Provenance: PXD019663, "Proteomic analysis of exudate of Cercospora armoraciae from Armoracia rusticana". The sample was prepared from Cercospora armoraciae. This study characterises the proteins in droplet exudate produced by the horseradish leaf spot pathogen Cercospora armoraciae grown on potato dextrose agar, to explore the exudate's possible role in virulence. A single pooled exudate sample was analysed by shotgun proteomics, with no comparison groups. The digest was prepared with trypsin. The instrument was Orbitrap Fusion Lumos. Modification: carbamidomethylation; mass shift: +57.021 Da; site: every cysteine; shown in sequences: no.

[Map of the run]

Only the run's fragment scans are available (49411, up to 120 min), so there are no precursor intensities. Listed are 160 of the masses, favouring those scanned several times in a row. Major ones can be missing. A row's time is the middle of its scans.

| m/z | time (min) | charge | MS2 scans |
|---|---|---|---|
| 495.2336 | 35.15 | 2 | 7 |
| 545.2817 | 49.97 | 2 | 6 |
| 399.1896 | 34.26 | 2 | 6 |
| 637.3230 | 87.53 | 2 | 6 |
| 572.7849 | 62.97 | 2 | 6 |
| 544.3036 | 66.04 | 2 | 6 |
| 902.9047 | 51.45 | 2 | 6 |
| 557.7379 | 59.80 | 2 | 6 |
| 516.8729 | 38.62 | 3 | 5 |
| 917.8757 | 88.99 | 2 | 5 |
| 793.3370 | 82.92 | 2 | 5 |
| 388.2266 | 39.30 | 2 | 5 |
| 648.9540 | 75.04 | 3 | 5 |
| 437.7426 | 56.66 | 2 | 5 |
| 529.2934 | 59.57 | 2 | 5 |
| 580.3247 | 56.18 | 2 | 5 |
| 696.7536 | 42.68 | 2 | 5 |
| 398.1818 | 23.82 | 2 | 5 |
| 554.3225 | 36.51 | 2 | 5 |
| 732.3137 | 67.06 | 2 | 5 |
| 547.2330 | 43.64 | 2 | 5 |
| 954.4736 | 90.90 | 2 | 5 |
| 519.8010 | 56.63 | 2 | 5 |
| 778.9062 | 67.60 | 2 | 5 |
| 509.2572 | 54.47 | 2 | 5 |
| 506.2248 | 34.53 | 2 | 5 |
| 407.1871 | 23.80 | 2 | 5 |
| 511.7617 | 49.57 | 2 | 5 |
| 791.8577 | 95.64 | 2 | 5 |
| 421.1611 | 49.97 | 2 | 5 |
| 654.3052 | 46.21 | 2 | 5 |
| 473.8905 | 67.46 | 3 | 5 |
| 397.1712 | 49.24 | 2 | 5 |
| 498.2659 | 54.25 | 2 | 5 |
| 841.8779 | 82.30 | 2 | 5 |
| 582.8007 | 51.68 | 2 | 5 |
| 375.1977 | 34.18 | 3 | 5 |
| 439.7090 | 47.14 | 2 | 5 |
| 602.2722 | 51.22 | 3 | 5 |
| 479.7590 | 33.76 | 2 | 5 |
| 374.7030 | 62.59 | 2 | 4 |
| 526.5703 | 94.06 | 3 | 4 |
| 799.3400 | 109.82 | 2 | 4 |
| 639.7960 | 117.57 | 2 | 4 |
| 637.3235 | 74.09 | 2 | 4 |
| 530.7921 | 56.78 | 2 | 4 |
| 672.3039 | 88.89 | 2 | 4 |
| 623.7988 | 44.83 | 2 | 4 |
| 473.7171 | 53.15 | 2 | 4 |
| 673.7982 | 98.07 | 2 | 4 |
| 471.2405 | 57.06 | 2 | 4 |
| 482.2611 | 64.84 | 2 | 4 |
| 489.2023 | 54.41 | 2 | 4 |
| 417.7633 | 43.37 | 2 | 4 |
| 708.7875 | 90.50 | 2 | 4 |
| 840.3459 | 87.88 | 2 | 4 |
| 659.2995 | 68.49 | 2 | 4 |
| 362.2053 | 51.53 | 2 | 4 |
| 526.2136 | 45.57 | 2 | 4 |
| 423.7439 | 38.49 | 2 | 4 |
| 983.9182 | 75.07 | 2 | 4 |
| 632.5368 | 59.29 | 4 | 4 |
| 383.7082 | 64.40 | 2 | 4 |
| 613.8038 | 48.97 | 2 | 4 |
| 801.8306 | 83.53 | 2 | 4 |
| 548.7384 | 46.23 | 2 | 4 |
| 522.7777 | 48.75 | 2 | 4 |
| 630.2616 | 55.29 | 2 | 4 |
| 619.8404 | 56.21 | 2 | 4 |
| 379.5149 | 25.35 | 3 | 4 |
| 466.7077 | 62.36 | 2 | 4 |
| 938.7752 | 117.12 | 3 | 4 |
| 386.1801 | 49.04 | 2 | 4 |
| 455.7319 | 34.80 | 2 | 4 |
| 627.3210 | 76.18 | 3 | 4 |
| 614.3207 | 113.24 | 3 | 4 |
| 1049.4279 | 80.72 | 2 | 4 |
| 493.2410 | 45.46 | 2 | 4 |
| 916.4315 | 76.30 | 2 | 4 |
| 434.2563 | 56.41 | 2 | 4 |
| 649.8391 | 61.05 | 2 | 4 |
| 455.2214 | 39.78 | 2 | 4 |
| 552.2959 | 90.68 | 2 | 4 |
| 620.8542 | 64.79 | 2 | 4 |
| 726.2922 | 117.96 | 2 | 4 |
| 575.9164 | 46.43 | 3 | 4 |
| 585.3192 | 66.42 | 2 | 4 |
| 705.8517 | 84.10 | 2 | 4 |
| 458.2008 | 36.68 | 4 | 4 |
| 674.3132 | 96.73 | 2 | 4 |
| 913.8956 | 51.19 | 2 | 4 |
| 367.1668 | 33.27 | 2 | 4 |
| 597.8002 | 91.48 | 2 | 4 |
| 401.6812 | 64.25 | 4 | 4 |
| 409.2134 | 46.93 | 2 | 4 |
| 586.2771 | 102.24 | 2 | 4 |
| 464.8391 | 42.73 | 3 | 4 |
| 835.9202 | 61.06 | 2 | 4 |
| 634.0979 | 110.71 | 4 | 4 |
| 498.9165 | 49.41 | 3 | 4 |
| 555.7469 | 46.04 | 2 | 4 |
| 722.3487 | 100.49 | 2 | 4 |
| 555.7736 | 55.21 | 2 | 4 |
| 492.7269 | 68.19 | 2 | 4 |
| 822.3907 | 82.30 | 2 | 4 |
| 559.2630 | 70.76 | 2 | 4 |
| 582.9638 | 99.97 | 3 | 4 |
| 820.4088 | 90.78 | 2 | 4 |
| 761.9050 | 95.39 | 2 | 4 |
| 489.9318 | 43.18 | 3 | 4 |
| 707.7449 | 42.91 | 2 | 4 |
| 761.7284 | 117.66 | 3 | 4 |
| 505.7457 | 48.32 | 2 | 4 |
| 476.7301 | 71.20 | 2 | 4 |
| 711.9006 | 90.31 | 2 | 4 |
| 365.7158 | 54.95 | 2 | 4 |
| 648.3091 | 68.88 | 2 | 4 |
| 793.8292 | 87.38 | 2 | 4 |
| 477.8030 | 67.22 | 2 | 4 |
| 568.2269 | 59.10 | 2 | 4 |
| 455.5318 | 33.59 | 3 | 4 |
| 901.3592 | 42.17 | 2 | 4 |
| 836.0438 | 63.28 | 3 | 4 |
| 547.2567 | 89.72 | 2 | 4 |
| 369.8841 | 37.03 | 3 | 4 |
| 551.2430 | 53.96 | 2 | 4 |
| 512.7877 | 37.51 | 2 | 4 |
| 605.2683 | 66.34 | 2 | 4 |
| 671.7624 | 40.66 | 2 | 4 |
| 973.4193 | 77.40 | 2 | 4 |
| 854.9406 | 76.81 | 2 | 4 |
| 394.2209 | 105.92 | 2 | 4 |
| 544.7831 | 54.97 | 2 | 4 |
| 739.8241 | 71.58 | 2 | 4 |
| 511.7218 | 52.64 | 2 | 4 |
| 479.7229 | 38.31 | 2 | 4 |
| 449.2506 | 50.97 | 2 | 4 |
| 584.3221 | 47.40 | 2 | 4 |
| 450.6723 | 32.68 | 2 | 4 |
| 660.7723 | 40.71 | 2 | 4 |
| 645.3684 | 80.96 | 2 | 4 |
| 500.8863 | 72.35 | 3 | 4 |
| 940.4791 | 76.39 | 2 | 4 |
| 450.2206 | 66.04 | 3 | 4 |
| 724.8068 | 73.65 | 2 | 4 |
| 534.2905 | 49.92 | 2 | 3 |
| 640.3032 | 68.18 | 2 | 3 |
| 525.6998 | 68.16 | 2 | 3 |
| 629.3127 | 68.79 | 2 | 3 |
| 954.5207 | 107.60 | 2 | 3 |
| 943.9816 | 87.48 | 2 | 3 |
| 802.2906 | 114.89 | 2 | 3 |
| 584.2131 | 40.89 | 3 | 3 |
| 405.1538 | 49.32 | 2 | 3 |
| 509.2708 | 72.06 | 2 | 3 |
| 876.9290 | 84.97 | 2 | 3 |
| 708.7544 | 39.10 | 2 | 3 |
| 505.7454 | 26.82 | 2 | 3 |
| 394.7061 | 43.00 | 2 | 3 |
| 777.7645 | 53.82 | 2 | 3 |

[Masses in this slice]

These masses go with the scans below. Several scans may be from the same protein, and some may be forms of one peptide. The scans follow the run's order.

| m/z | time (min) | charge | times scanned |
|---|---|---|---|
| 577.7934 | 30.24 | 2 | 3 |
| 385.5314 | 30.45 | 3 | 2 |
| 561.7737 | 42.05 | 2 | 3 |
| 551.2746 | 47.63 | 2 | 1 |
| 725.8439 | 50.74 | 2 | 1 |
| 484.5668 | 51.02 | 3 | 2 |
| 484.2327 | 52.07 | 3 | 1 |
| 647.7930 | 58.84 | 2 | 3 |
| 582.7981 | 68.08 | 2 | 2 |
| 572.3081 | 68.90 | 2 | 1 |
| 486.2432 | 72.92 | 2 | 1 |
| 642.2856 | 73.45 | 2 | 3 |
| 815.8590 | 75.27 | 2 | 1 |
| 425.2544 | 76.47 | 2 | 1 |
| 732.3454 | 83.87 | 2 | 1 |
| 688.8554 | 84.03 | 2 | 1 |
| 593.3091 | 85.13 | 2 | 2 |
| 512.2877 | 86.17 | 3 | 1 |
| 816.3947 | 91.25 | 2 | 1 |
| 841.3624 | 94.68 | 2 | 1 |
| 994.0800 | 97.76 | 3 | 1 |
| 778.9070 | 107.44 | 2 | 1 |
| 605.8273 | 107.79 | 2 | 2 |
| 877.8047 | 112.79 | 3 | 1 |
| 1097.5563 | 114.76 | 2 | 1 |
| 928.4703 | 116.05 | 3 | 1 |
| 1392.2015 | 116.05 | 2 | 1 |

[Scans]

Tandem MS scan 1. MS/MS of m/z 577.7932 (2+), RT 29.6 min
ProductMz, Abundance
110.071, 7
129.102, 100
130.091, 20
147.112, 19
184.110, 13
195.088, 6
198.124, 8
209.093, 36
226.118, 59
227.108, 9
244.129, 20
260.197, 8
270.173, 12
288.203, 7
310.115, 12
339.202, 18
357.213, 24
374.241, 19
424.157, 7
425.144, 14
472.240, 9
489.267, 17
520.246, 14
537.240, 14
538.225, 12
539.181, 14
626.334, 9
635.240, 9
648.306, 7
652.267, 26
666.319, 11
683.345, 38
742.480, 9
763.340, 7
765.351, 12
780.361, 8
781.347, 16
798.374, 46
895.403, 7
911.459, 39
What each peak is:
110.071 immonium H
129.102 y1-H2O
147.112 y1
195.088 GH internal
226.118 b2-H2O
244.129 b2
260.197 y2
310.115 N[+0.9840]GH internal
339.202 b3-H2O
357.213 b3
374.241 y3
424.157 GHDN internal
425.144 N[+0.9840]GHD internal
472.240 b4
489.267 y4
648.306 b6-H2O
666.319 b6
683.345 y6
763.340 b7-H2O
780.361 y7-H2O
781.347 b7
798.374 y7
911.459 y8
Putative IDs: {"DKLN[+0.9840]GHDNLK": "almost certain"}
Protein: Probable glucan endo-1,3-beta-glucosidase eglC (CB0940_09944, A0A2G5HG26, Cercospora beticola)

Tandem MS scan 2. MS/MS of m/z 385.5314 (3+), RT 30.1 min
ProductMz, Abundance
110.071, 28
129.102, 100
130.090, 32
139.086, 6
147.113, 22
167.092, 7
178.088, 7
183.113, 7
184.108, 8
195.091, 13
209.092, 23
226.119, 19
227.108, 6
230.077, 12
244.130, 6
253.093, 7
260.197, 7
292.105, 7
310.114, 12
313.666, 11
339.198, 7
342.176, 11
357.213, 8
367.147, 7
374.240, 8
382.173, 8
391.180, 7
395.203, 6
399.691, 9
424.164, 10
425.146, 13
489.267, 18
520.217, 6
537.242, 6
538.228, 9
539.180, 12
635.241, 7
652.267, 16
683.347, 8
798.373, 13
The same neutral mass as scan 1, at another charge. Shared peaks include that scan's b2, b3, y1, y2, y3, y4, y6 and y7.
What each peak is:
110.071 immonium H
129.102 y1-H2O
147.113 y1
226.119 b2-H2O
244.130 b2
260.197 y2
310.114 N[+0.9840]GH internal
313.666 y5 2+
342.176 y6 2+
357.213 b3
374.240 y3
382.173 b7-H2O 2+
391.180 b7 2+
399.691 y7 2+
489.267 y4
683.347 y6
798.373 y7
Putative IDs: {"DKLN[+0.9840]GHDNLK": "almost certain"}
Protein: Probable glucan endo-1,3-beta-glucosidase eglC (CB0940_09944, A0A2G5HG26, Cercospora beticola)

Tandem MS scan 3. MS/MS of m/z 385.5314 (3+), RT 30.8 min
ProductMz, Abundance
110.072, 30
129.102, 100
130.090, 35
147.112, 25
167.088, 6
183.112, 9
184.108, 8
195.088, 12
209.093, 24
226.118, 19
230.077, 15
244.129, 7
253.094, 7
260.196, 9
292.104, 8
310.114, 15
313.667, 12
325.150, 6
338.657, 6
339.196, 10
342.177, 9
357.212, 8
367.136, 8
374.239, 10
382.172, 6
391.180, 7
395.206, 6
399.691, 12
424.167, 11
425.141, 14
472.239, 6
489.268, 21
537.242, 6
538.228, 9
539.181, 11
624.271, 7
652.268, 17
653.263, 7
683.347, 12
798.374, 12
The same precursor as scan 2. Shared peaks include that scan's y2, y3, y4, y5 2+, y6, y6 2+, y7 and y7 2+.
What each peak is:
110.072 immonium H
129.102 y1-H2O
147.112 y1
226.118 b2-H2O
244.129 b2
260.196 y2
310.114 N[+0.9840]GH internal
313.667 y5 2+
325.150 b6-NH3 2+
342.177 y6 2+
357.212 b3
367.136 HDN internal
374.239 y3
382.172 b7-H2O 2+
391.180 b7 2+
399.691 y7 2+
425.141 N[+0.9840]GHD internal
472.239 b4
489.268 y4
683.347 y6
798.374 y7
Putative IDs: {"DKLN[+0.9840]GHDNLK": "almost certain"}
Protein: Probable glucan endo-1,3-beta-glucosidase eglC (CB0940_09944, A0A2G5HG26, Cercospora beticola)

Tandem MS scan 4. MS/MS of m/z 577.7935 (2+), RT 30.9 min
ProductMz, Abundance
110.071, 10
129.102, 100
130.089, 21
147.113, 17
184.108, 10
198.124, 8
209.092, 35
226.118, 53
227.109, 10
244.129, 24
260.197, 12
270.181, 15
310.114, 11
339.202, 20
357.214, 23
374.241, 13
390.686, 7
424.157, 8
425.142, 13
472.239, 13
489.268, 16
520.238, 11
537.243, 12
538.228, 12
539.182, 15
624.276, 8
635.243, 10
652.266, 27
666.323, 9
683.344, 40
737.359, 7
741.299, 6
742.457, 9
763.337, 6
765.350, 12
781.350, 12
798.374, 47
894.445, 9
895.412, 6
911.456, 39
Same neutral mass as scan 2, in a different charge state. Recurring here: scan 2's b2, b3, y1, y2, y3, y4, y6 and y7.
What each peak is:
110.071 immonium H
129.102 y1-H2O
147.113 y1
226.118 b2-H2O
244.129 b2
260.197 y2
310.114 N[+0.9840]GH internal
339.202 b3-H2O
357.214 b3
374.241 y3
390.686 y7-H2O 2+
424.157 GHDN internal
425.142 N[+0.9840]GHD internal
472.239 b4
489.268 y4
666.323 b6
683.344 y6
763.337 b7-H2O
781.350 b7
798.374 y7
894.445 y8-NH3
911.456 y8
Putative IDs: {"DKLN[+0.9840]GHDNLK": "almost certain"}
Protein: Probable glucan endo-1,3-beta-glucosidase eglC (CB0940_09944, A0A2G5HG26, Cercospora beticola)

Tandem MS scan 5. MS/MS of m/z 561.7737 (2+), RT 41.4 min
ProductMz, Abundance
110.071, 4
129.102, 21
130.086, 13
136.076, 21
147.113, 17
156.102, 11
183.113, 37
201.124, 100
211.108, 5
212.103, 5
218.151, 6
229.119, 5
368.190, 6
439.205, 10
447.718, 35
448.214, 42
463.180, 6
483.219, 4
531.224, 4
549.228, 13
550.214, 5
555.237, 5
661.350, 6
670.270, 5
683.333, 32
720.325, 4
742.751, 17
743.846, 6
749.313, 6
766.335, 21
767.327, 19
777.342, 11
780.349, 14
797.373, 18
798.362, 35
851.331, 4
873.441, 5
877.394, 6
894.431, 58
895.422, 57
What each peak is:
129.102 y1-H2O
130.086 y1-NH3
147.113 y1
201.124 a2
211.108 b2-H2O
212.103 PN internal
218.151 y2
229.119 b2
439.205 y8-NH3 2+
447.718 y8 2+
483.219 y4
549.228 PNSID[+21.9819] internal
683.333 y6
777.342 b7
780.349 y7-NH3
797.373 y7
877.394 y8-NH3
894.431 y8
Putative IDs: {"EVPNSIDQAK + a sodium ion in place of a proton (+21.982 Da) (site open)": "highly likely"}
Protein: Probable glucan endo-1,3-beta-glucosidase eglC (CB0940_09944, A0A2G5HG26, Cercospora beticola)

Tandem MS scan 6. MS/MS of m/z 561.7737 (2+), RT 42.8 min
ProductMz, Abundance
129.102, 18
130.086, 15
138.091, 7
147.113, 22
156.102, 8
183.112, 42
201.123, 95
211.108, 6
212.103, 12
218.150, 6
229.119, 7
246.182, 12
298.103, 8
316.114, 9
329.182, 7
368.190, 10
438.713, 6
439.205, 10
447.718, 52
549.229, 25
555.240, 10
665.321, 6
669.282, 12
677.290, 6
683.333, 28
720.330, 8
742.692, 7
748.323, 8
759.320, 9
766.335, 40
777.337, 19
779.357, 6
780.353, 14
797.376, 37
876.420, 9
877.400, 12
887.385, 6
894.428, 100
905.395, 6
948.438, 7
Same precursor as scan 5. Shared peaks include that scan's b2, b7, y1, y2, y6, y7, y8 and y8 2+.
What each peak is:
129.102 y1-H2O
130.086 y1-NH3
147.113 y1
201.123 a2
211.108 b2-H2O
212.103 PN internal
218.150 y2
229.119 b2
329.182 y3-NH3
438.713 y8-H2O 2+
439.205 y8-NH3 2+
447.718 y8 2+
549.229 PNSID[+21.9819] internal
665.321 y6-H2O
677.290 PNSID[+21.9819]Q internal
683.333 y6
759.320 b7-H2O
777.337 b7
780.353 y7-NH3
797.376 y7
876.420 y8-H2O
877.400 y8-NH3
887.385 b8-H2O
894.428 y8
905.395 b8
Putative IDs: {"EVPNSIDQAK + a sodium ion in place of a proton (+21.982 Da) (site open)": "highly likely"}
Protein: Probable glucan endo-1,3-beta-glucosidase eglC (CB0940_09944, A0A2G5HG26, Cercospora beticola)

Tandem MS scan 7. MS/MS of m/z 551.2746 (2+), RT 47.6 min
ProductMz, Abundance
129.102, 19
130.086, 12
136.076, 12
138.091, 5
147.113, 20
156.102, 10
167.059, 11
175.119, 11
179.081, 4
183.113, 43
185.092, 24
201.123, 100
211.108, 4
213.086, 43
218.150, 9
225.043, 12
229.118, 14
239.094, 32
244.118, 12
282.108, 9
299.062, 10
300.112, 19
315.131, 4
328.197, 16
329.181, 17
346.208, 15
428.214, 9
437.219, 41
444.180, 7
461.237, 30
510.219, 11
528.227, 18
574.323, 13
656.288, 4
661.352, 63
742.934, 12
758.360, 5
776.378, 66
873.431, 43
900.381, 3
Relative to scan 5, this peptide measures about 21.00 Da lighter. The peaks in common include scan 5's b2, y1 and y2. Moved by the same mass, divided by the ion's charge: that scan's y7 to 776.378, y8 to 873.431, y8 2+ to 437.219.
What each peak is:
129.102 y1-H2O
130.086 y1-NH3
147.113 y1
185.092 PN[+0.9840]-CO internal
201.123 a2
211.108 b2-H2O
213.086 PN[+0.9840] internal
218.150 y2
229.118 b2
315.131 DQA internal
328.197 y3-H2O
329.181 y3-NH3
346.208 y3
428.214 y8-H2O 2+
437.219 y8 2+
461.237 y4
510.219 b5-H2O
528.227 b5
574.323 y5
656.288 PN[+0.9840]SIDQ internal
661.352 y6
776.378 y7
873.431 y8
Putative IDs: {"EVPN[+0.9840]SIDQAK": "almost certain"}
Protein: Probable glucan endo-1,3-beta-glucosidase eglC (CB0940_09944, A0A2G5HG26, Cercospora beticola)

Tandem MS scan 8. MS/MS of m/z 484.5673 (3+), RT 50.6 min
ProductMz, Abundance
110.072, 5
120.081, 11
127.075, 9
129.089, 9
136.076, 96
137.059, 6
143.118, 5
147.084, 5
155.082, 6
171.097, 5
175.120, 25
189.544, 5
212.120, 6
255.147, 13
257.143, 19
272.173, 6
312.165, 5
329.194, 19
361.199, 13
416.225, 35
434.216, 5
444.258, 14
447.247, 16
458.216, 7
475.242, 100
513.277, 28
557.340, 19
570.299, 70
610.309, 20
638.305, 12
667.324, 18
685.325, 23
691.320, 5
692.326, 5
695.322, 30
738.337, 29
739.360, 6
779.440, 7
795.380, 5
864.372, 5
What each peak is:
120.081 immonium F
136.076 immonium Y
155.082 GP internal
175.120 y1
255.147 y2-NH3
257.143 y5 2+
272.173 y2
312.165 y3-NH3
329.194 y3
361.199 b3
416.225 y4
447.247 a4
458.216 b4-NH3
475.242 b4
513.277 y5
570.299 y6
610.309 a5
638.305 b5
685.325 y7
695.322 b6
795.380 y9-H2O
864.372 b8-NH3
Putative IDs: {"RGFNYGAN[+0.9840]GPSGPR selected as M+1": "highly likely"}
Protein: Probable glucan endo-1,3-beta-glucosidase eglC (CB0940_09944, A0A2G5HG26, Cercospora beticola)

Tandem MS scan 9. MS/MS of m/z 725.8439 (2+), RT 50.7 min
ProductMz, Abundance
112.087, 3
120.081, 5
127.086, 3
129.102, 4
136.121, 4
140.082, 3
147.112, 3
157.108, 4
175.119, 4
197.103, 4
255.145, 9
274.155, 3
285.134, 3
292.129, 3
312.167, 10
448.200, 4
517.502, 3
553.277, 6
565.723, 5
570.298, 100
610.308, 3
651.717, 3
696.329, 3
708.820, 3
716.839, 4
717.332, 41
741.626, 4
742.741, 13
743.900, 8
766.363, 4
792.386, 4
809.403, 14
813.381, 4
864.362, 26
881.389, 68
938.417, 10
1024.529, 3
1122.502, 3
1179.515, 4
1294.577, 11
What each peak is:
112.087 immonium R-NH3
120.081 immonium F
157.108 y1-H2O
175.119 y1
197.103 b2-NH3
255.145 y2-NH3
292.129 YGA internal
312.167 y3-NH3
553.277 y6-NH3
570.298 y6
716.839 precursor-H2O 2+
717.332 precursor-NH3 2+
766.363 b7
813.381 y9
864.362 b8-NH3
881.389 b8
938.417 b9
1122.502 b11
1179.515 b12
1294.577 y13
Putative IDs: {"RGFNYGAN[+0.9840]GPSGPR": "almost certain"}
Protein: Probable glucan endo-1,3-beta-glucosidase eglC (CB0940_09944, A0A2G5HG26, Cercospora beticola)

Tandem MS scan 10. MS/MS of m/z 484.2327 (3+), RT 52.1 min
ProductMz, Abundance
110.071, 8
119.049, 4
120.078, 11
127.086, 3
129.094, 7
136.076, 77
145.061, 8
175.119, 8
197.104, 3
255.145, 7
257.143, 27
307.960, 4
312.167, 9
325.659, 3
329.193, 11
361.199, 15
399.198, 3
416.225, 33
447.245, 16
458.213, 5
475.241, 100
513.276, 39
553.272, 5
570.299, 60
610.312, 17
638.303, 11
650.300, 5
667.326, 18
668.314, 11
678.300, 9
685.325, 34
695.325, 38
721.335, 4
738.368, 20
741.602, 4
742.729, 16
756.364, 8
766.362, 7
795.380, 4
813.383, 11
The same neutral mass as scan 9, in a different charge state. Recurring here: that scan's b7, y1, y6 and y9.
What each peak is:
136.076 immonium Y
145.061 SG internal
175.119 y1
197.104 b2-NH3
255.145 y2-NH3
257.143 y5 2+
312.167 y3-NH3
329.193 y3
361.199 b3
399.198 y4-NH3
416.225 y4
447.245 a4
458.213 b4-NH3
475.241 b4
513.276 y5
553.272 y6-NH3
570.299 y6
610.312 a5
638.303 b5
667.326 a6
678.300 b6-NH3
685.325 y7
695.325 b6
738.368 a7
756.364 y8
766.362 b7
795.380 y9-H2O
813.383 y9
Putative IDs: {"RGFNYGAN[+0.9840]GPSGPR": "almost certain"}
Protein: Probable glucan endo-1,3-beta-glucosidase eglC (CB0940_09944, A0A2G5HG26, Cercospora beticola)

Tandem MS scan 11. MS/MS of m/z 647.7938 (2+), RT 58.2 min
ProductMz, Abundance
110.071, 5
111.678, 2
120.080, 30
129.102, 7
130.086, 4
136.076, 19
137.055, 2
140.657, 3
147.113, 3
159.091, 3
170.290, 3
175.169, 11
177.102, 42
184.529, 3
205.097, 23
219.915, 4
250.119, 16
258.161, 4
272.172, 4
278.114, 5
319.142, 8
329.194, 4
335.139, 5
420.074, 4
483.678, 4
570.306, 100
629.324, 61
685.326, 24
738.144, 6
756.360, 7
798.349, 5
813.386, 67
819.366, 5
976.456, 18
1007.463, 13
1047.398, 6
Against scan 10, this peptide measures about 156.10 Da lighter. Recurring here: scan 10's y3, y6, y7, y8 and y9. Moved by the same mass: scan 10's b3 to 205.097 (b2 here), b4 to 319.142 (b3 here).
What each peak is:
120.080 immonium F
136.076 immonium Y
177.102 a2
205.097 b2
250.119 NY-CO internal
272.172 y2
278.114 NY internal
319.142 b3
329.194 y3
570.306 y6
685.326 y7
756.360 y8
813.386 y9
976.456 y10
Putative IDs: {"GFNYGAN[+0.9840]GPSGPR": "almost certain"}
Protein: Probable glucan endo-1,3-beta-glucosidase eglC (CB0940_09944, A0A2G5HG26, Cercospora beticola)

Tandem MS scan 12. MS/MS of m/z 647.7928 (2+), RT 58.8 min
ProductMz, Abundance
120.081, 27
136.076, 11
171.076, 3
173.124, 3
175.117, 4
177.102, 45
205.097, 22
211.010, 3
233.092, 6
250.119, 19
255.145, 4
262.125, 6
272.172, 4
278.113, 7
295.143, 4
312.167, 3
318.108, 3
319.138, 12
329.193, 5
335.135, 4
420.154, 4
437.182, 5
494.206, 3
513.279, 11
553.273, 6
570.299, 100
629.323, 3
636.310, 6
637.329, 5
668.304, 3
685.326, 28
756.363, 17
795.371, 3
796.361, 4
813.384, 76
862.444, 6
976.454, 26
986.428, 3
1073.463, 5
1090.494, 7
The same precursor as scan 11. Shared peaks include that scan's b3, y2, y3, y6, y7, y8, y9 and y10.
What each peak is:
120.081 immonium F
136.076 immonium Y
175.117 y1
177.102 a2
205.097 b2
250.119 NY-CO internal
255.145 y2-NH3
272.172 y2
278.113 NY internal
312.167 y3-NH3
319.138 b3
329.193 y3
335.135 NYG internal
513.279 y5
553.273 y6-NH3
570.299 y6
668.304 y7-NH3
685.326 y7
756.363 y8
795.371 y9-H2O
796.361 y9-NH3
813.384 y9
976.454 y10
1073.463 y11-NH3
1090.494 y11
Putative IDs: {"GFNYGAN[+0.9840]GPSGPR": "almost certain"}
Protein: Probable glucan endo-1,3-beta-glucosidase eglC (CB0940_09944, A0A2G5HG26, Cercospora beticola)

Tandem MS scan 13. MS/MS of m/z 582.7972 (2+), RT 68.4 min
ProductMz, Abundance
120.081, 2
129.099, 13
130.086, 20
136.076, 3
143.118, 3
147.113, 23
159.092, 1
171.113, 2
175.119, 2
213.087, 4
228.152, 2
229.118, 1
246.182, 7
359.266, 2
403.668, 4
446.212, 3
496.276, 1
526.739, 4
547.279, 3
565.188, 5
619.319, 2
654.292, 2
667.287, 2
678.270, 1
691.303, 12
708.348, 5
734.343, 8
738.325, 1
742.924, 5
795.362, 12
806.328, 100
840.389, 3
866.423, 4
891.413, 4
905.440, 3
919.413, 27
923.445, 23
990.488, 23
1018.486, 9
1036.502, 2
What each peak is:
130.086 y1-NH3
143.118 GI-CO internal
147.113 y1
171.113 GI internal
213.087 PD internal
246.182 y2
359.266 y3
496.276 y4
547.279 y11 2+
708.348 y6
806.328 b9
866.423 y8
891.413 a10
905.440 y9-H2O
919.413 b10
923.445 y9
990.488 a11
1018.486 b11
Putative IDs: {"AGIGASPDDLVK with a sodium ion in place of a proton (+21.982 Da); the site is not settled": "highly likely"}
Protein: Probable glucan endo-1,3-beta-glucosidase eglC (CB0940_09944, A0A2G5HG26, Cercospora beticola)

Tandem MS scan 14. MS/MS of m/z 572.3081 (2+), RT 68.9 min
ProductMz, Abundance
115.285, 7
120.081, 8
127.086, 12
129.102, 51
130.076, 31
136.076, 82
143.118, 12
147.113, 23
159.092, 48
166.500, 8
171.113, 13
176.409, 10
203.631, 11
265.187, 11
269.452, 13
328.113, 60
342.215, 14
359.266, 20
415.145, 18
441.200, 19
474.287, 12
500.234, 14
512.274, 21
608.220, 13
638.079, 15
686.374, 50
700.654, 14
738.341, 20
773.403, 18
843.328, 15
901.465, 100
What each peak is:
129.102 y1-H2O
147.113 y1
328.113 PDD internal
359.266 y3
415.145 SPDD internal
441.200 PDDL internal
474.287 y4
686.374 y6
773.403 y7
901.465 y9
Putative IDs: {"AGIGASPDDLVK selected as M+1": "almost certain"}
Protein: Probable glucan endo-1,3-beta-glucosidase eglC (CB0940_09944, A0A2G5HG26, Cercospora beticola)

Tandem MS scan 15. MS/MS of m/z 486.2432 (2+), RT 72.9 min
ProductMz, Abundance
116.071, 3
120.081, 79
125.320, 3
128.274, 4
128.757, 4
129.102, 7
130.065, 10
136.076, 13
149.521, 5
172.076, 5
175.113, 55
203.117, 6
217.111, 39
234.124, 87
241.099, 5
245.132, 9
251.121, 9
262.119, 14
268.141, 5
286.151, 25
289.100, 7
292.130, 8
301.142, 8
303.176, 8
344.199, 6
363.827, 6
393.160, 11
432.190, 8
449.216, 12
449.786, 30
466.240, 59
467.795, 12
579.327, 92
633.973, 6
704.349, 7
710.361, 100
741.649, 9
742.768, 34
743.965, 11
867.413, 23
What each peak is:
120.081 immonium F
136.076 immonium Y
234.124 a2
245.132 MI internal
262.119 b2
286.151 y2-NH3
292.130 YQ internal
303.176 y2
393.160 b3
449.216 y3-NH3
466.240 y3
579.327 y4
710.361 y5
Putative IDs: {"NFMIYQR": "highly likely"}
Protein: Versicolorin B synthase (CB0940_01588, A0A2G5I9E9, Cercospora beticola)

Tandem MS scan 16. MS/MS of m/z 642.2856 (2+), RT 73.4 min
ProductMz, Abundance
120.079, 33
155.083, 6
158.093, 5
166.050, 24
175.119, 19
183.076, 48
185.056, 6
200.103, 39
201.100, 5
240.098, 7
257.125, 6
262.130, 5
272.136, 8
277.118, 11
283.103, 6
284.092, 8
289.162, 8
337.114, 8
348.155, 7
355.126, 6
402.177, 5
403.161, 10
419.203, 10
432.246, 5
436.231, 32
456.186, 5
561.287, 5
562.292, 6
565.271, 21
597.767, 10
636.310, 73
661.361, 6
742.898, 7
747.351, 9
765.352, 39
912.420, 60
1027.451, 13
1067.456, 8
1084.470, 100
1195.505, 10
What each peak is:
120.079 immonium F
158.093 y1-NH3
175.119 y1
240.098 b2-NH3
257.125 b2
272.136 y2-NH3
277.118 FE internal
289.162 y2
348.155 FEA internal
355.126 b3-NH3
419.203 y3-NH3
436.231 y3
565.271 y4
636.310 y5
765.352 y6
912.420 y7
1027.451 y8
Putative IDs: {"QQDFEAEFNR": "almost certain"}
Protein: Probable glucan endo-1,3-beta-glucosidase eglC (CB0940_09944, A0A2G5HG26, Cercospora beticola)

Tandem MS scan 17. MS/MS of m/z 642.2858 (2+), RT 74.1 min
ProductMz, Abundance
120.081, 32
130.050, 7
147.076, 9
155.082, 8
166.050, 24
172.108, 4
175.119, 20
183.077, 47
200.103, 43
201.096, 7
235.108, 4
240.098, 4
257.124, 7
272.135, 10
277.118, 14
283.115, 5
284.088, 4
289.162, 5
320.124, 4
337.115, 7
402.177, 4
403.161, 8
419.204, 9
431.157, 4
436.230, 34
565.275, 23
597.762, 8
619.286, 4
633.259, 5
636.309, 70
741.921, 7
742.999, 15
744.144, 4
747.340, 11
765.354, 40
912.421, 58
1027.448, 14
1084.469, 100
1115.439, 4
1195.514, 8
Same precursor as scan 16. The peaks in common include scan 16's y1, y2, y3, y4, y5, y6, y7 and y8.
What each peak is:
120.081 immonium F
175.119 y1
240.098 b2-NH3
257.124 b2
272.135 y2-NH3
277.118 FE internal
289.162 y2
419.204 y3-NH3
436.230 y3
565.275 y4
619.286 y5-NH3
636.309 y5
747.340 y6-H2O
765.354 y6
912.421 y7
1027.448 y8
Putative IDs: {"QQDFEAEFNR": "almost certain"}
Protein: Probable glucan endo-1,3-beta-glucosidase eglC (CB0940_09944, A0A2G5HG26, Cercospora beticola)

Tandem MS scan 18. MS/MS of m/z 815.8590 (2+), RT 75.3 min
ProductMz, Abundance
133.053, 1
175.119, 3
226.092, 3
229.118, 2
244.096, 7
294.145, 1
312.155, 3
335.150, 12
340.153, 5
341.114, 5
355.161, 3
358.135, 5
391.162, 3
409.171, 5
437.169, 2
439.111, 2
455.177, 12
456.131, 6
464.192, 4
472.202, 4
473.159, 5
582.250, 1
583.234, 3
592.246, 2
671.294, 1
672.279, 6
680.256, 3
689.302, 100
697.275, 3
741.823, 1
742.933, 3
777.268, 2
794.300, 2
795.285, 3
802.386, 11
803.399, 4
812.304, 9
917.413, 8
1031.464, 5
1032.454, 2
What each peak is:
175.119 y1
229.118 DL internal
244.096 b2
335.150 y2
340.153 b3-NH3
355.161 PQE internal
358.135 DQN internal
455.177 b4-NH3
464.192 y3
472.202 b4
473.159 DQND internal
582.250 b5-H2O
583.234 b5-NH3
592.246 y4
671.294 y5-H2O
672.279 y5-NH3
689.302 y5
697.275 b6-NH3
802.386 y6
812.304 b7-NH3
917.413 y7
1031.464 y8
Putative IDs: {"QDLDQNDIPQECR": "almost certain"}
Protein: Uncharacterized protein (CKM354_001099300, A0A9P3CSN8, Cercospora kikuchii)

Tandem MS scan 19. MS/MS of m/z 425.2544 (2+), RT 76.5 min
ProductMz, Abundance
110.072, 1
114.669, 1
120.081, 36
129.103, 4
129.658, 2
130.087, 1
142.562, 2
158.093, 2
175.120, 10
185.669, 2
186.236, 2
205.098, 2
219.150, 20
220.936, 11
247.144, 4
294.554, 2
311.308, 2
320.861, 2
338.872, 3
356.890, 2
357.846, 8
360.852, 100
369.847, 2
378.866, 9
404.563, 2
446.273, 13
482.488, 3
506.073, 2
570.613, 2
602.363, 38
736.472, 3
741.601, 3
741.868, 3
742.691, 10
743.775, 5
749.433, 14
What each peak is:
120.081 immonium F
158.093 y1-NH3
175.120 y1
205.098 FG internal
219.150 a2
247.144 b2
446.273 y4
602.363 y6
749.433 y7
Putative IDs: {"VFGVTGLR selected as M+1": "highly likely"}
Protein: Versicolorin B synthase (CB0940_01588, A0A2G5I9E9, Cercospora beticola)

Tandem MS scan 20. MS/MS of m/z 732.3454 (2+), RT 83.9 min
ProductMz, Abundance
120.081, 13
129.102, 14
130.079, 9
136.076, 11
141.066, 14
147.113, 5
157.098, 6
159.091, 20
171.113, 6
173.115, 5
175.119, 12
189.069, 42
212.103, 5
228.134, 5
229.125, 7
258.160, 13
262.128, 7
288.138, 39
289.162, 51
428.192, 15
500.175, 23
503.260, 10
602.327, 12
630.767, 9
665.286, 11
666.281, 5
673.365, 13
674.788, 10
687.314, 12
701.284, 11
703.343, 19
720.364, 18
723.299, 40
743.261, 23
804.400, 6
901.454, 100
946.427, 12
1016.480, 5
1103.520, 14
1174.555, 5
What each peak is:
129.102 GV-CO internal
157.098 GV internal
171.113 VA internal
175.119 y1
189.069 b2
228.134 GVA internal
288.138 b3
289.162 y2
428.192 b5-H2O
503.260 y4
602.327 y5
673.365 y6
804.400 y7
901.454 y8
1016.480 y9
1103.520 y10
1174.555 y11
Putative IDs: {"MGVASDPMAVVDNR selected as M+2": "almost certain"}
Protein: Versicolorin B synthase (CB0940_01588, A0A2G5I9E9, Cercospora beticola)

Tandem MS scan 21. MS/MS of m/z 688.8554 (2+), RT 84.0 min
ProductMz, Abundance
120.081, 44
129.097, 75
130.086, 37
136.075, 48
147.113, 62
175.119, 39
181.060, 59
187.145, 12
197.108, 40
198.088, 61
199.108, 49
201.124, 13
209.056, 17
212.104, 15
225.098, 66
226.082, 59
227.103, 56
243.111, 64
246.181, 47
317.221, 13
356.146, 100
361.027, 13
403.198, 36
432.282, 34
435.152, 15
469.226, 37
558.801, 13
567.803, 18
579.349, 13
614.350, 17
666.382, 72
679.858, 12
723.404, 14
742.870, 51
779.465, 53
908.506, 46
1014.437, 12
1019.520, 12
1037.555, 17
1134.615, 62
What each peak is:
120.081 immonium F
130.086 y1-NH3
147.113 y1
199.108 PE-CO internal
201.124 IS internal
212.104 NP internal
225.098 b2-H2O
226.082 b2-NH3
227.103 PE internal
243.111 b2
246.181 y2
356.146 PEE internal
432.282 y4
469.226 PEEI internal
558.801 y10-H2O 2+
567.803 y10 2+
579.349 y5
666.382 y6
679.858 precursor-H2O 2+
779.465 y7
908.506 y8
1037.555 y9
1134.615 y10
Putative IDs: {"QNPEEISFSVVK": "almost certain"}
Protein: Probable glucan endo-1,3-beta-glucosidase eglC (CB0940_09944, A0A2G5HG26, Cercospora beticola)

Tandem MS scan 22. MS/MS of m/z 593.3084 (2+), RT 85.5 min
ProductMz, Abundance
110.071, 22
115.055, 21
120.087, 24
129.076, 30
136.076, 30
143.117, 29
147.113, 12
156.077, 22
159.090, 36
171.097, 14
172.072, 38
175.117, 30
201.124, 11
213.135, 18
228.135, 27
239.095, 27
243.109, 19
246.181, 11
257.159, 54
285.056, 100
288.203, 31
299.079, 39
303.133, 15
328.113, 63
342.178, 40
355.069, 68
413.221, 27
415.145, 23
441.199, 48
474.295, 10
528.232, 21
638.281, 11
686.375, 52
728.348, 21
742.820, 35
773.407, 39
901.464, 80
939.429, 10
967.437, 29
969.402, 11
What each peak is:
147.113 y1
172.072 b2
228.135 GIG internal
246.181 y2
257.159 a3
328.113 PDD internal
342.178 b4
413.221 b5
415.145 SPDD internal
441.199 PDDL internal
474.295 y4
686.375 y6
773.407 y7
901.464 y9
Putative IDs: {"[+43.0058]-AGIGASPDDLVK": "highly likely"}
Protein: Probable glucan endo-1,3-beta-glucosidase eglC (CB0940_09944, A0A2G5HG26, Cercospora beticola)

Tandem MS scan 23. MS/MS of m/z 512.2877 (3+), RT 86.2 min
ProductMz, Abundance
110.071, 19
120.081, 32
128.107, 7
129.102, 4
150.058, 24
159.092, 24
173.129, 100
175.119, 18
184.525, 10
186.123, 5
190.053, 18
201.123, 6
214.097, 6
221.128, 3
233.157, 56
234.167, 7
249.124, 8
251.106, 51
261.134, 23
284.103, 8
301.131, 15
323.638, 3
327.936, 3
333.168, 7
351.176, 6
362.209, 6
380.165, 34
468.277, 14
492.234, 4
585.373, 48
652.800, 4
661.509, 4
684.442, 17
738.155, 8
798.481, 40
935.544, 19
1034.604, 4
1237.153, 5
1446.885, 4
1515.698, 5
What each peak is:
110.071 immonium H
159.092 immonium W
173.129 a2
175.119 y1
201.123 b2
301.131 WN internal
351.176 NVH internal
468.277 y8 2+
585.373 y5
684.442 y6
798.481 y7
935.544 y8
1034.604 y9
Putative IDs: {"TVWNVHNVPTLVR": "almost certain"}
Protein: Thioredoxin domain-containing protein (CKM354_000920900, A0A9P3CSX2, Cercospora kikuchii)

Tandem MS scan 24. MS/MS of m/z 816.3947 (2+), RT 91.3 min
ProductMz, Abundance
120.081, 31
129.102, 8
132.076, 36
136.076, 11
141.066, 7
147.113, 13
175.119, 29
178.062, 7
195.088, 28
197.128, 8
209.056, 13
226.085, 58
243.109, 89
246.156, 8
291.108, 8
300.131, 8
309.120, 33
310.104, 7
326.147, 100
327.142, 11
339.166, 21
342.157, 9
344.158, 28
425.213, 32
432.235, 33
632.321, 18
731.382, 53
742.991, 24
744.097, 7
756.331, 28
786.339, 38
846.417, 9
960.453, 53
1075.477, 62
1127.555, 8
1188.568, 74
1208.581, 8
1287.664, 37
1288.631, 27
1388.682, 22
What each peak is:
175.119 y1
226.085 b2-NH3
243.109 b2
246.156 y2
326.147 b3-H2O
344.158 b3
425.213 b4-H2O
432.235 y3
632.321 y5
731.382 y6
846.417 y7
960.453 y8
1075.477 y9
1188.568 y10
1388.682 y12
Putative IDs: {"NQTVIDNDVAEWAR selected as M+1": "almost certain"}
Protein: Uncharacterized protein (CKM354_001099300, A0A9P3CSN8, Cercospora kikuchii)

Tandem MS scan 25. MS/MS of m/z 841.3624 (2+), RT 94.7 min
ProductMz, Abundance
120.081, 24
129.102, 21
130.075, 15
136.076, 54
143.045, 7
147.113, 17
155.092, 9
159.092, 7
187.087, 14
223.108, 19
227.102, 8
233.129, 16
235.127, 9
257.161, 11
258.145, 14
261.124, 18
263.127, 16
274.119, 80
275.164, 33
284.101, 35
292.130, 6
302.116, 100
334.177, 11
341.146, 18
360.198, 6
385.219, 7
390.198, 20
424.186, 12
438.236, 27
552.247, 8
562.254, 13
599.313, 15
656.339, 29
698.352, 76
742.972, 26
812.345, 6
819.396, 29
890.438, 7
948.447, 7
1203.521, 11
What each peak is:
129.102 y1-H2O
136.076 immonium Y
147.113 y1
159.092 immonium W
233.129 YP-CO internal
257.161 y2-H2O
258.145 y2-NH3
261.124 YP internal
274.119 a2
284.101 b2-H2O
292.130 YQ internal
302.116 b2
424.186 YPY internal
438.236 y3
552.247 PYYQ internal
698.352 y5
948.447 y7
Putative IDs: {"DWIGM[+15.9949]DSYPYYQK": "highly likely"}
Protein: Probable glucan endo-1,3-beta-glucosidase eglC (CB0940_09944, A0A2G5HG26, Cercospora beticola)

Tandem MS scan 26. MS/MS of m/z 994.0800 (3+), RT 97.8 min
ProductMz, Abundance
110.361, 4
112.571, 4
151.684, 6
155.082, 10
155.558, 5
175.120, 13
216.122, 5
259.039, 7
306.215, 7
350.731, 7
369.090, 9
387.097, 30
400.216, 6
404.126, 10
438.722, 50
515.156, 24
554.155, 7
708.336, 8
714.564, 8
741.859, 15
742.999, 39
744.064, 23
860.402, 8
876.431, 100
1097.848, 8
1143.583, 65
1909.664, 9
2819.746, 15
What each peak is:
155.082 PG internal
175.120 y1
387.097 b3-NH3
404.126 b3
438.722 y7 2+
515.156 b4-NH3
708.336 y5
741.859 y13-NH3 2+
876.431 y7
1143.583 y10
Putative IDs: {"CDQQFDDDDNNNN[+0.9840]LQPGIPANQQYR": "less likely", "CDQQFDDDDNNN[+0.9840]NLQPGIPANQQYR": "less likely", "CDQQFDDDDNN[+0.9840]NNLQPGIPANQQYR": "less likely", "CDQQFDDDDN[+0.9840]NNNLQPGIPANQQYR": "less likely"}
Protein: Uncharacterized protein (CKM354_001099300, A0A9P3CSN8, Cercospora kikuchii), if the peptide is right

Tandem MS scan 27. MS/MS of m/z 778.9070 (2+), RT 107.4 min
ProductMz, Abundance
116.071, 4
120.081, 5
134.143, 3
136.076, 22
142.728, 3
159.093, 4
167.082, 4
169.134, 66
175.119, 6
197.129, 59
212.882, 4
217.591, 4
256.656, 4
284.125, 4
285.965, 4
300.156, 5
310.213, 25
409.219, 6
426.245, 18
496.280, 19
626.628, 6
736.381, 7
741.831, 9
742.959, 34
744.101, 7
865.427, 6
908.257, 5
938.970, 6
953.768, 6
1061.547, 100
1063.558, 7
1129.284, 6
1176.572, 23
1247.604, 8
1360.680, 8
What each peak is:
120.081 immonium F
136.076 immonium Y
169.134 a2
175.119 y1
197.129 b2
284.125 ADP internal
300.156 LAD internal
310.213 b3
409.219 y4-NH3
426.245 y4
496.280 b5
736.381 y6
865.427 y7
1061.547 y9
1176.572 y10
1247.604 y11
1360.680 y12
Putative IDs: {"PVLADPVEYFPGPR": "almost certain"}
Protein: Versicolorin B synthase (CB0940_01588, A0A2G5I9E9, Cercospora beticola)

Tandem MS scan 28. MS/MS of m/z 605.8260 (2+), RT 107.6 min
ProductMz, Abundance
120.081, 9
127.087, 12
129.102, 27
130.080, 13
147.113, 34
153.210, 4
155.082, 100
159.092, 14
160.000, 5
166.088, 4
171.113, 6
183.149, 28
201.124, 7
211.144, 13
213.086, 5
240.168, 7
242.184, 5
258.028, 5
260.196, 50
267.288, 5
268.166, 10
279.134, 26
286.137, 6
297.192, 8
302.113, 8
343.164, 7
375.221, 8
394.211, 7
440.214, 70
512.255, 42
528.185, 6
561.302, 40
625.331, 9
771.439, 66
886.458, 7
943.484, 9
What each peak is:
127.087 a2
129.102 y1-H2O
147.113 y1
155.082 b2
159.092 immonium W
171.113 GL internal
183.149 PI-CO internal
211.144 PI internal
213.086 DP internal
240.168 a3
242.184 y2-H2O
260.196 y2
268.166 b3
286.137 LGD internal
302.113 WD internal
343.164 GLGD internal
375.221 y3
440.214 b5
561.302 y4
625.331 PIWDL internal
771.439 y6
886.458 y7
943.484 y8
Putative IDs: {"PGLGDPIWDLK": "almost certain"}
Protein: Probable glucan endo-1,3-beta-glucosidase eglC (CB0940_09944, A0A2G5HG26, Cercospora beticola)

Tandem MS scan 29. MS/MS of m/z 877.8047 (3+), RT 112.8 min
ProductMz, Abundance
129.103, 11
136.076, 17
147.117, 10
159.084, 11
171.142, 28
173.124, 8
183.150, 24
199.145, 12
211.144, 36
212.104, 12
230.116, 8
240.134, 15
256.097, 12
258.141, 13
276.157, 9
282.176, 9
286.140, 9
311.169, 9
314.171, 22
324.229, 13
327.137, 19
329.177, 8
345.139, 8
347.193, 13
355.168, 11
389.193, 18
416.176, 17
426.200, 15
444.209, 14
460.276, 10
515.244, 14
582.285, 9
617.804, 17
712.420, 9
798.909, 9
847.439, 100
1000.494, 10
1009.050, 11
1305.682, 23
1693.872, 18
What each peak is:
129.103 y1-H2O
136.076 immonium Y
183.150 PL-CO internal
199.145 b2
211.144 PL internal
212.104 ASA-H2O internal
230.116 ASA internal
240.134 AAP internal
276.157 y2
286.140 VDA internal
314.171 b3
324.229 PLL internal
345.139 DASA internal
347.193 y3
389.193 PPGH internal
460.276 y4
798.909 y14 2+
847.439 y15 2+
1009.050 y18 2+
1305.682 y11
1693.872 y15
Putative IDs: {"VVDASAAPLLPPGHPQSWIYALAEK selected as M+1": "highly likely"}
Protein: Versicolorin B synthase (CB0940_01588, A0A2G5I9E9, Cercospora beticola)

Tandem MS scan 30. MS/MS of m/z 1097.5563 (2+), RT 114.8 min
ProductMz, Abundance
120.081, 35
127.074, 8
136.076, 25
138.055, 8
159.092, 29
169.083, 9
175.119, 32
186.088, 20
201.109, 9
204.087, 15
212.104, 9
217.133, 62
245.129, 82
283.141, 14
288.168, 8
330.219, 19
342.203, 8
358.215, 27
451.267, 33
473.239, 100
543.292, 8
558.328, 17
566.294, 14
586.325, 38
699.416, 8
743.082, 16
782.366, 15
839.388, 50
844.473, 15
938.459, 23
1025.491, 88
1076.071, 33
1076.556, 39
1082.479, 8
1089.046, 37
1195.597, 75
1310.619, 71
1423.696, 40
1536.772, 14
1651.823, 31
What each peak is:
120.081 immonium F
136.076 immonium Y
175.119 y1
186.088 b2
217.133 PF-CO internal
245.129 PF internal
283.141 b3
342.203 IDL internal
358.215 PFI internal
451.267 y3
473.239 PFID internal
543.292 b5
566.294 y4
586.325 PFIDL internal
782.366 y6
839.388 y7
938.459 y8
1025.491 y9
1089.046 precursor-NH3 2+
1195.597 y11
1310.619 y12
1423.696 y13
1651.823 y15
Putative IDs: {"GQPFIDLIDGISVGSEDLYR": "almost certain"}
Protein: Probable glucan endo-1,3-beta-glucosidase eglC (CB0940_09944, A0A2G5HG26, Cercospora beticola)

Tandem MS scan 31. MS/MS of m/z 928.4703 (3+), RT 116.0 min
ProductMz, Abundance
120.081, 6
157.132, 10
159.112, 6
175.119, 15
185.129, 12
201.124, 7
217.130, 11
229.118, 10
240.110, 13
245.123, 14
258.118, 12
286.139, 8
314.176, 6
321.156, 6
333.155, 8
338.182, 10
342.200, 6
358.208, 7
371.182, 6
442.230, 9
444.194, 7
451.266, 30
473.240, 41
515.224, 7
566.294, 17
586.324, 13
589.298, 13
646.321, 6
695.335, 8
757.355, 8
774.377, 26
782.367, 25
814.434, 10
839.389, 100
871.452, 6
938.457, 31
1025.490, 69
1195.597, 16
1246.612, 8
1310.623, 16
What each peak is:
120.081 immonium F
157.132 a2
175.119 y1
185.129 b2
201.124 IS internal
229.118 ID internal
286.139 IDG internal
321.156 y2-NH3
333.155 QFG internal
338.182 y2
342.200 IDL internal
442.230 b4
451.266 y3
473.240 PFID internal
566.294 y4
586.324 PFIDL internal
589.298 b5
646.321 b6
695.335 y5
757.355 b7-NH3
774.377 b7
782.367 y6
839.389 y7
938.457 y8
1025.490 y9
1195.597 y11
1246.612 b11
1310.623 y12
Putative IDs: {"ALEQFGQPFIDLIDGISVGSEDLYR selected as M+1": "almost certain"}
Protein: Probable glucan endo-1,3-beta-glucosidase eglC (CB0940_09944, A0A2G5HG26, Cercospora beticola)

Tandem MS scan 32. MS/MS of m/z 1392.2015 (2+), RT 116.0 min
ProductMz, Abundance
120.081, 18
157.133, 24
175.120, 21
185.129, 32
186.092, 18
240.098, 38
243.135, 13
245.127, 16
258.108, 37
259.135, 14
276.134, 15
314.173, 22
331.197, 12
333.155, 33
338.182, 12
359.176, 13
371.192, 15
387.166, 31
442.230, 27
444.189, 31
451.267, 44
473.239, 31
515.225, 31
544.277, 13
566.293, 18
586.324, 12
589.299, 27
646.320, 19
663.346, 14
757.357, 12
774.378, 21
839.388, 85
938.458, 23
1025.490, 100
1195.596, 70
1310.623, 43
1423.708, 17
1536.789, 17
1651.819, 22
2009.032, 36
What each peak is:
120.081 immonium F
157.133 a2
175.120 y1
185.129 b2
240.098 EQ-H2O internal
243.135 LE internal
245.127 PF internal
258.108 EQ internal
276.134 QF internal
314.173 b3
333.155 QFG internal
338.182 y2
371.192 LEQ internal
442.230 b4
451.267 y3
473.239 PFID internal
566.293 y4
586.324 PFIDL internal
589.299 b5
646.320 b6
757.357 b7-NH3
774.378 b7
839.388 y7
938.458 y8
1025.490 y9
1195.596 y11
1310.623 y12
1423.708 y13
1536.789 y14
1651.819 y15
2009.032 y18
Putative IDs: {"ALEQFGQPFIDLIDGISVGSEDLYR selected as M+1": "almost certain"}
Protein: Probable glucan endo-1,3-beta-glucosidase eglC (CB0940_09944, A0A2G5HG26, Cercospora beticola)

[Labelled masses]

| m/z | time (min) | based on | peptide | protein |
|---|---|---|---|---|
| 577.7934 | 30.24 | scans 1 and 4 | DKLN[+0.9840]GHDNLK | Probable glucan endo-1,3-beta-glucosidase eglC (A0A2G5HG26) |
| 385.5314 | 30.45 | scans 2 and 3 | DKLN[+0.9840]GHDNLK | Probable glucan endo-1,3-beta-glucosidase eglC (A0A2G5HG26) |
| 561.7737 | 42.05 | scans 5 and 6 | EVPNSIDQAK + a sodium ion in place of a proton (+21.982 Da) (site open) | Probable glucan endo-1,3-beta-glucosidase eglC (A0A2G5HG26) |
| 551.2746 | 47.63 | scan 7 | EVPN[+0.9840]SIDQAK | Probable glucan endo-1,3-beta-glucosidase eglC (A0A2G5HG26) |
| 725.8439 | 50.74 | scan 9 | RGFNYGAN[+0.9840]GPSGPR | Probable glucan endo-1,3-beta-glucosidase eglC (A0A2G5HG26) |
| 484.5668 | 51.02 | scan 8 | RGFNYGAN[+0.9840]GPSGPR selected as M+1 | Probable glucan endo-1,3-beta-glucosidase eglC (A0A2G5HG26) |
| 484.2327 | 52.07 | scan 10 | RGFNYGAN[+0.9840]GPSGPR | Probable glucan endo-1,3-beta-glucosidase eglC (A0A2G5HG26) |
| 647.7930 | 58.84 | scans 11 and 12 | GFNYGAN[+0.9840]GPSGPR | Probable glucan endo-1,3-beta-glucosidase eglC (A0A2G5HG26) |
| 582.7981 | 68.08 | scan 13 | AGIGASPDDLVK and a sodium ion in place of a proton (+21.982 Da), position not fixed by the fragments | Probable glucan endo-1,3-beta-glucosidase eglC (A0A2G5HG26) |
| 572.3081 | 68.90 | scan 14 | AGIGASPDDLVK selected as M+1 | Probable glucan endo-1,3-beta-glucosidase eglC (A0A2G5HG26) |
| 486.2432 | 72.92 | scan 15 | NFMIYQR | Versicolorin B synthase (A0A2G5I9E9) |
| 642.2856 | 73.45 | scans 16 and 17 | QQDFEAEFNR | Probable glucan endo-1,3-beta-glucosidase eglC (A0A2G5HG26) |
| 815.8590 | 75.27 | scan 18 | QDLDQNDIPQECR | Uncharacterized protein (A0A9P3CSN8) |
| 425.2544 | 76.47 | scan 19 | VFGVTGLR selected as M+1 | Versicolorin B synthase (A0A2G5I9E9) |
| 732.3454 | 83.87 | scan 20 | MGVASDPMAVVDNR selected as M+2 | Versicolorin B synthase (A0A2G5I9E9) |
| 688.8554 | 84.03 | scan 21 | QNPEEISFSVVK | Probable glucan endo-1,3-beta-glucosidase eglC (A0A2G5HG26) |
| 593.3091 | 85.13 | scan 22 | [+43.0058]-AGIGASPDDLVK | Probable glucan endo-1,3-beta-glucosidase eglC (A0A2G5HG26) |
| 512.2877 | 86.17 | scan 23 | TVWNVHNVPTLVR | Thioredoxin domain-containing protein (A0A9P3CSX2) |
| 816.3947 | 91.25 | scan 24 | NQTVIDNDVAEWAR selected as M+1 | Uncharacterized protein (A0A9P3CSN8) |
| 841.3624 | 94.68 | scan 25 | DWIGM[+15.9949]DSYPYYQK | Probable glucan endo-1,3-beta-glucosidase eglC (A0A2G5HG26) |
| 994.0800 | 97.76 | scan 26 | CDQQFDDDDNNNN[+0.9840]LQPGIPANQQYR (only a guess) | Uncharacterized protein (A0A9P3CSN8), if the peptide is right |
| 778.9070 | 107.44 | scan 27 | PVLADPVEYFPGPR | Versicolorin B synthase (A0A2G5I9E9) |
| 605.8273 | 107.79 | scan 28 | PGLGDPIWDLK | Probable glucan endo-1,3-beta-glucosidase eglC (A0A2G5HG26) |
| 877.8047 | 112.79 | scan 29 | VVDASAAPLLPPGHPQSWIYALAEK selected as M+1 | Versicolorin B synthase (A0A2G5I9E9) |
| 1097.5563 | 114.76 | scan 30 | GQPFIDLIDGISVGSEDLYR | Probable glucan endo-1,3-beta-glucosidase eglC (A0A2G5HG26) |
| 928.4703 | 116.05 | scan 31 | ALEQFGQPFIDLIDGISVGSEDLYR selected as M+1 | Probable glucan endo-1,3-beta-glucosidase eglC (A0A2G5HG26) |
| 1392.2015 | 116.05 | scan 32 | ALEQFGQPFIDLIDGISVGSEDLYR selected as M+1 | Probable glucan endo-1,3-beta-glucosidase eglC (A0A2G5HG26) |

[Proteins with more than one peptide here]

- Scans 1, 2, 3, 4, 5, 6, 7, 8, 9, 10, 11, 12, 13, 14, 16, 17, 21, 22, 25, 28, 30, 31 and 32: 11 peptides of Probable glucan endo-1,3-beta-glucosidase eglC (CB0940_09944, A0A2G5HG26, Cercospora beticola). These scans cover residues 20-33, 35-44, 108-132, 142-153, 160-169, 194-216 and 287-309 of its 313 residues.
- Scans 15, 19, 20, 27 and 29: 5 peptides of Versicolorin B synthase (CB0940_01588, A0A2G5I9E9, Cercospora beticola). These scans cover residues 137-143, 522-535, 562-575 and 578-610 of its 619 residues.
- Scans 18 and 24: 2 peptides of Uncharacterized protein (CKM354_001099300, A0A9P3CSN8, Cercospora kikuchii). These scans cover residues 21-33 and 139-152 of its 294 residues. Scan 26 may belong here too.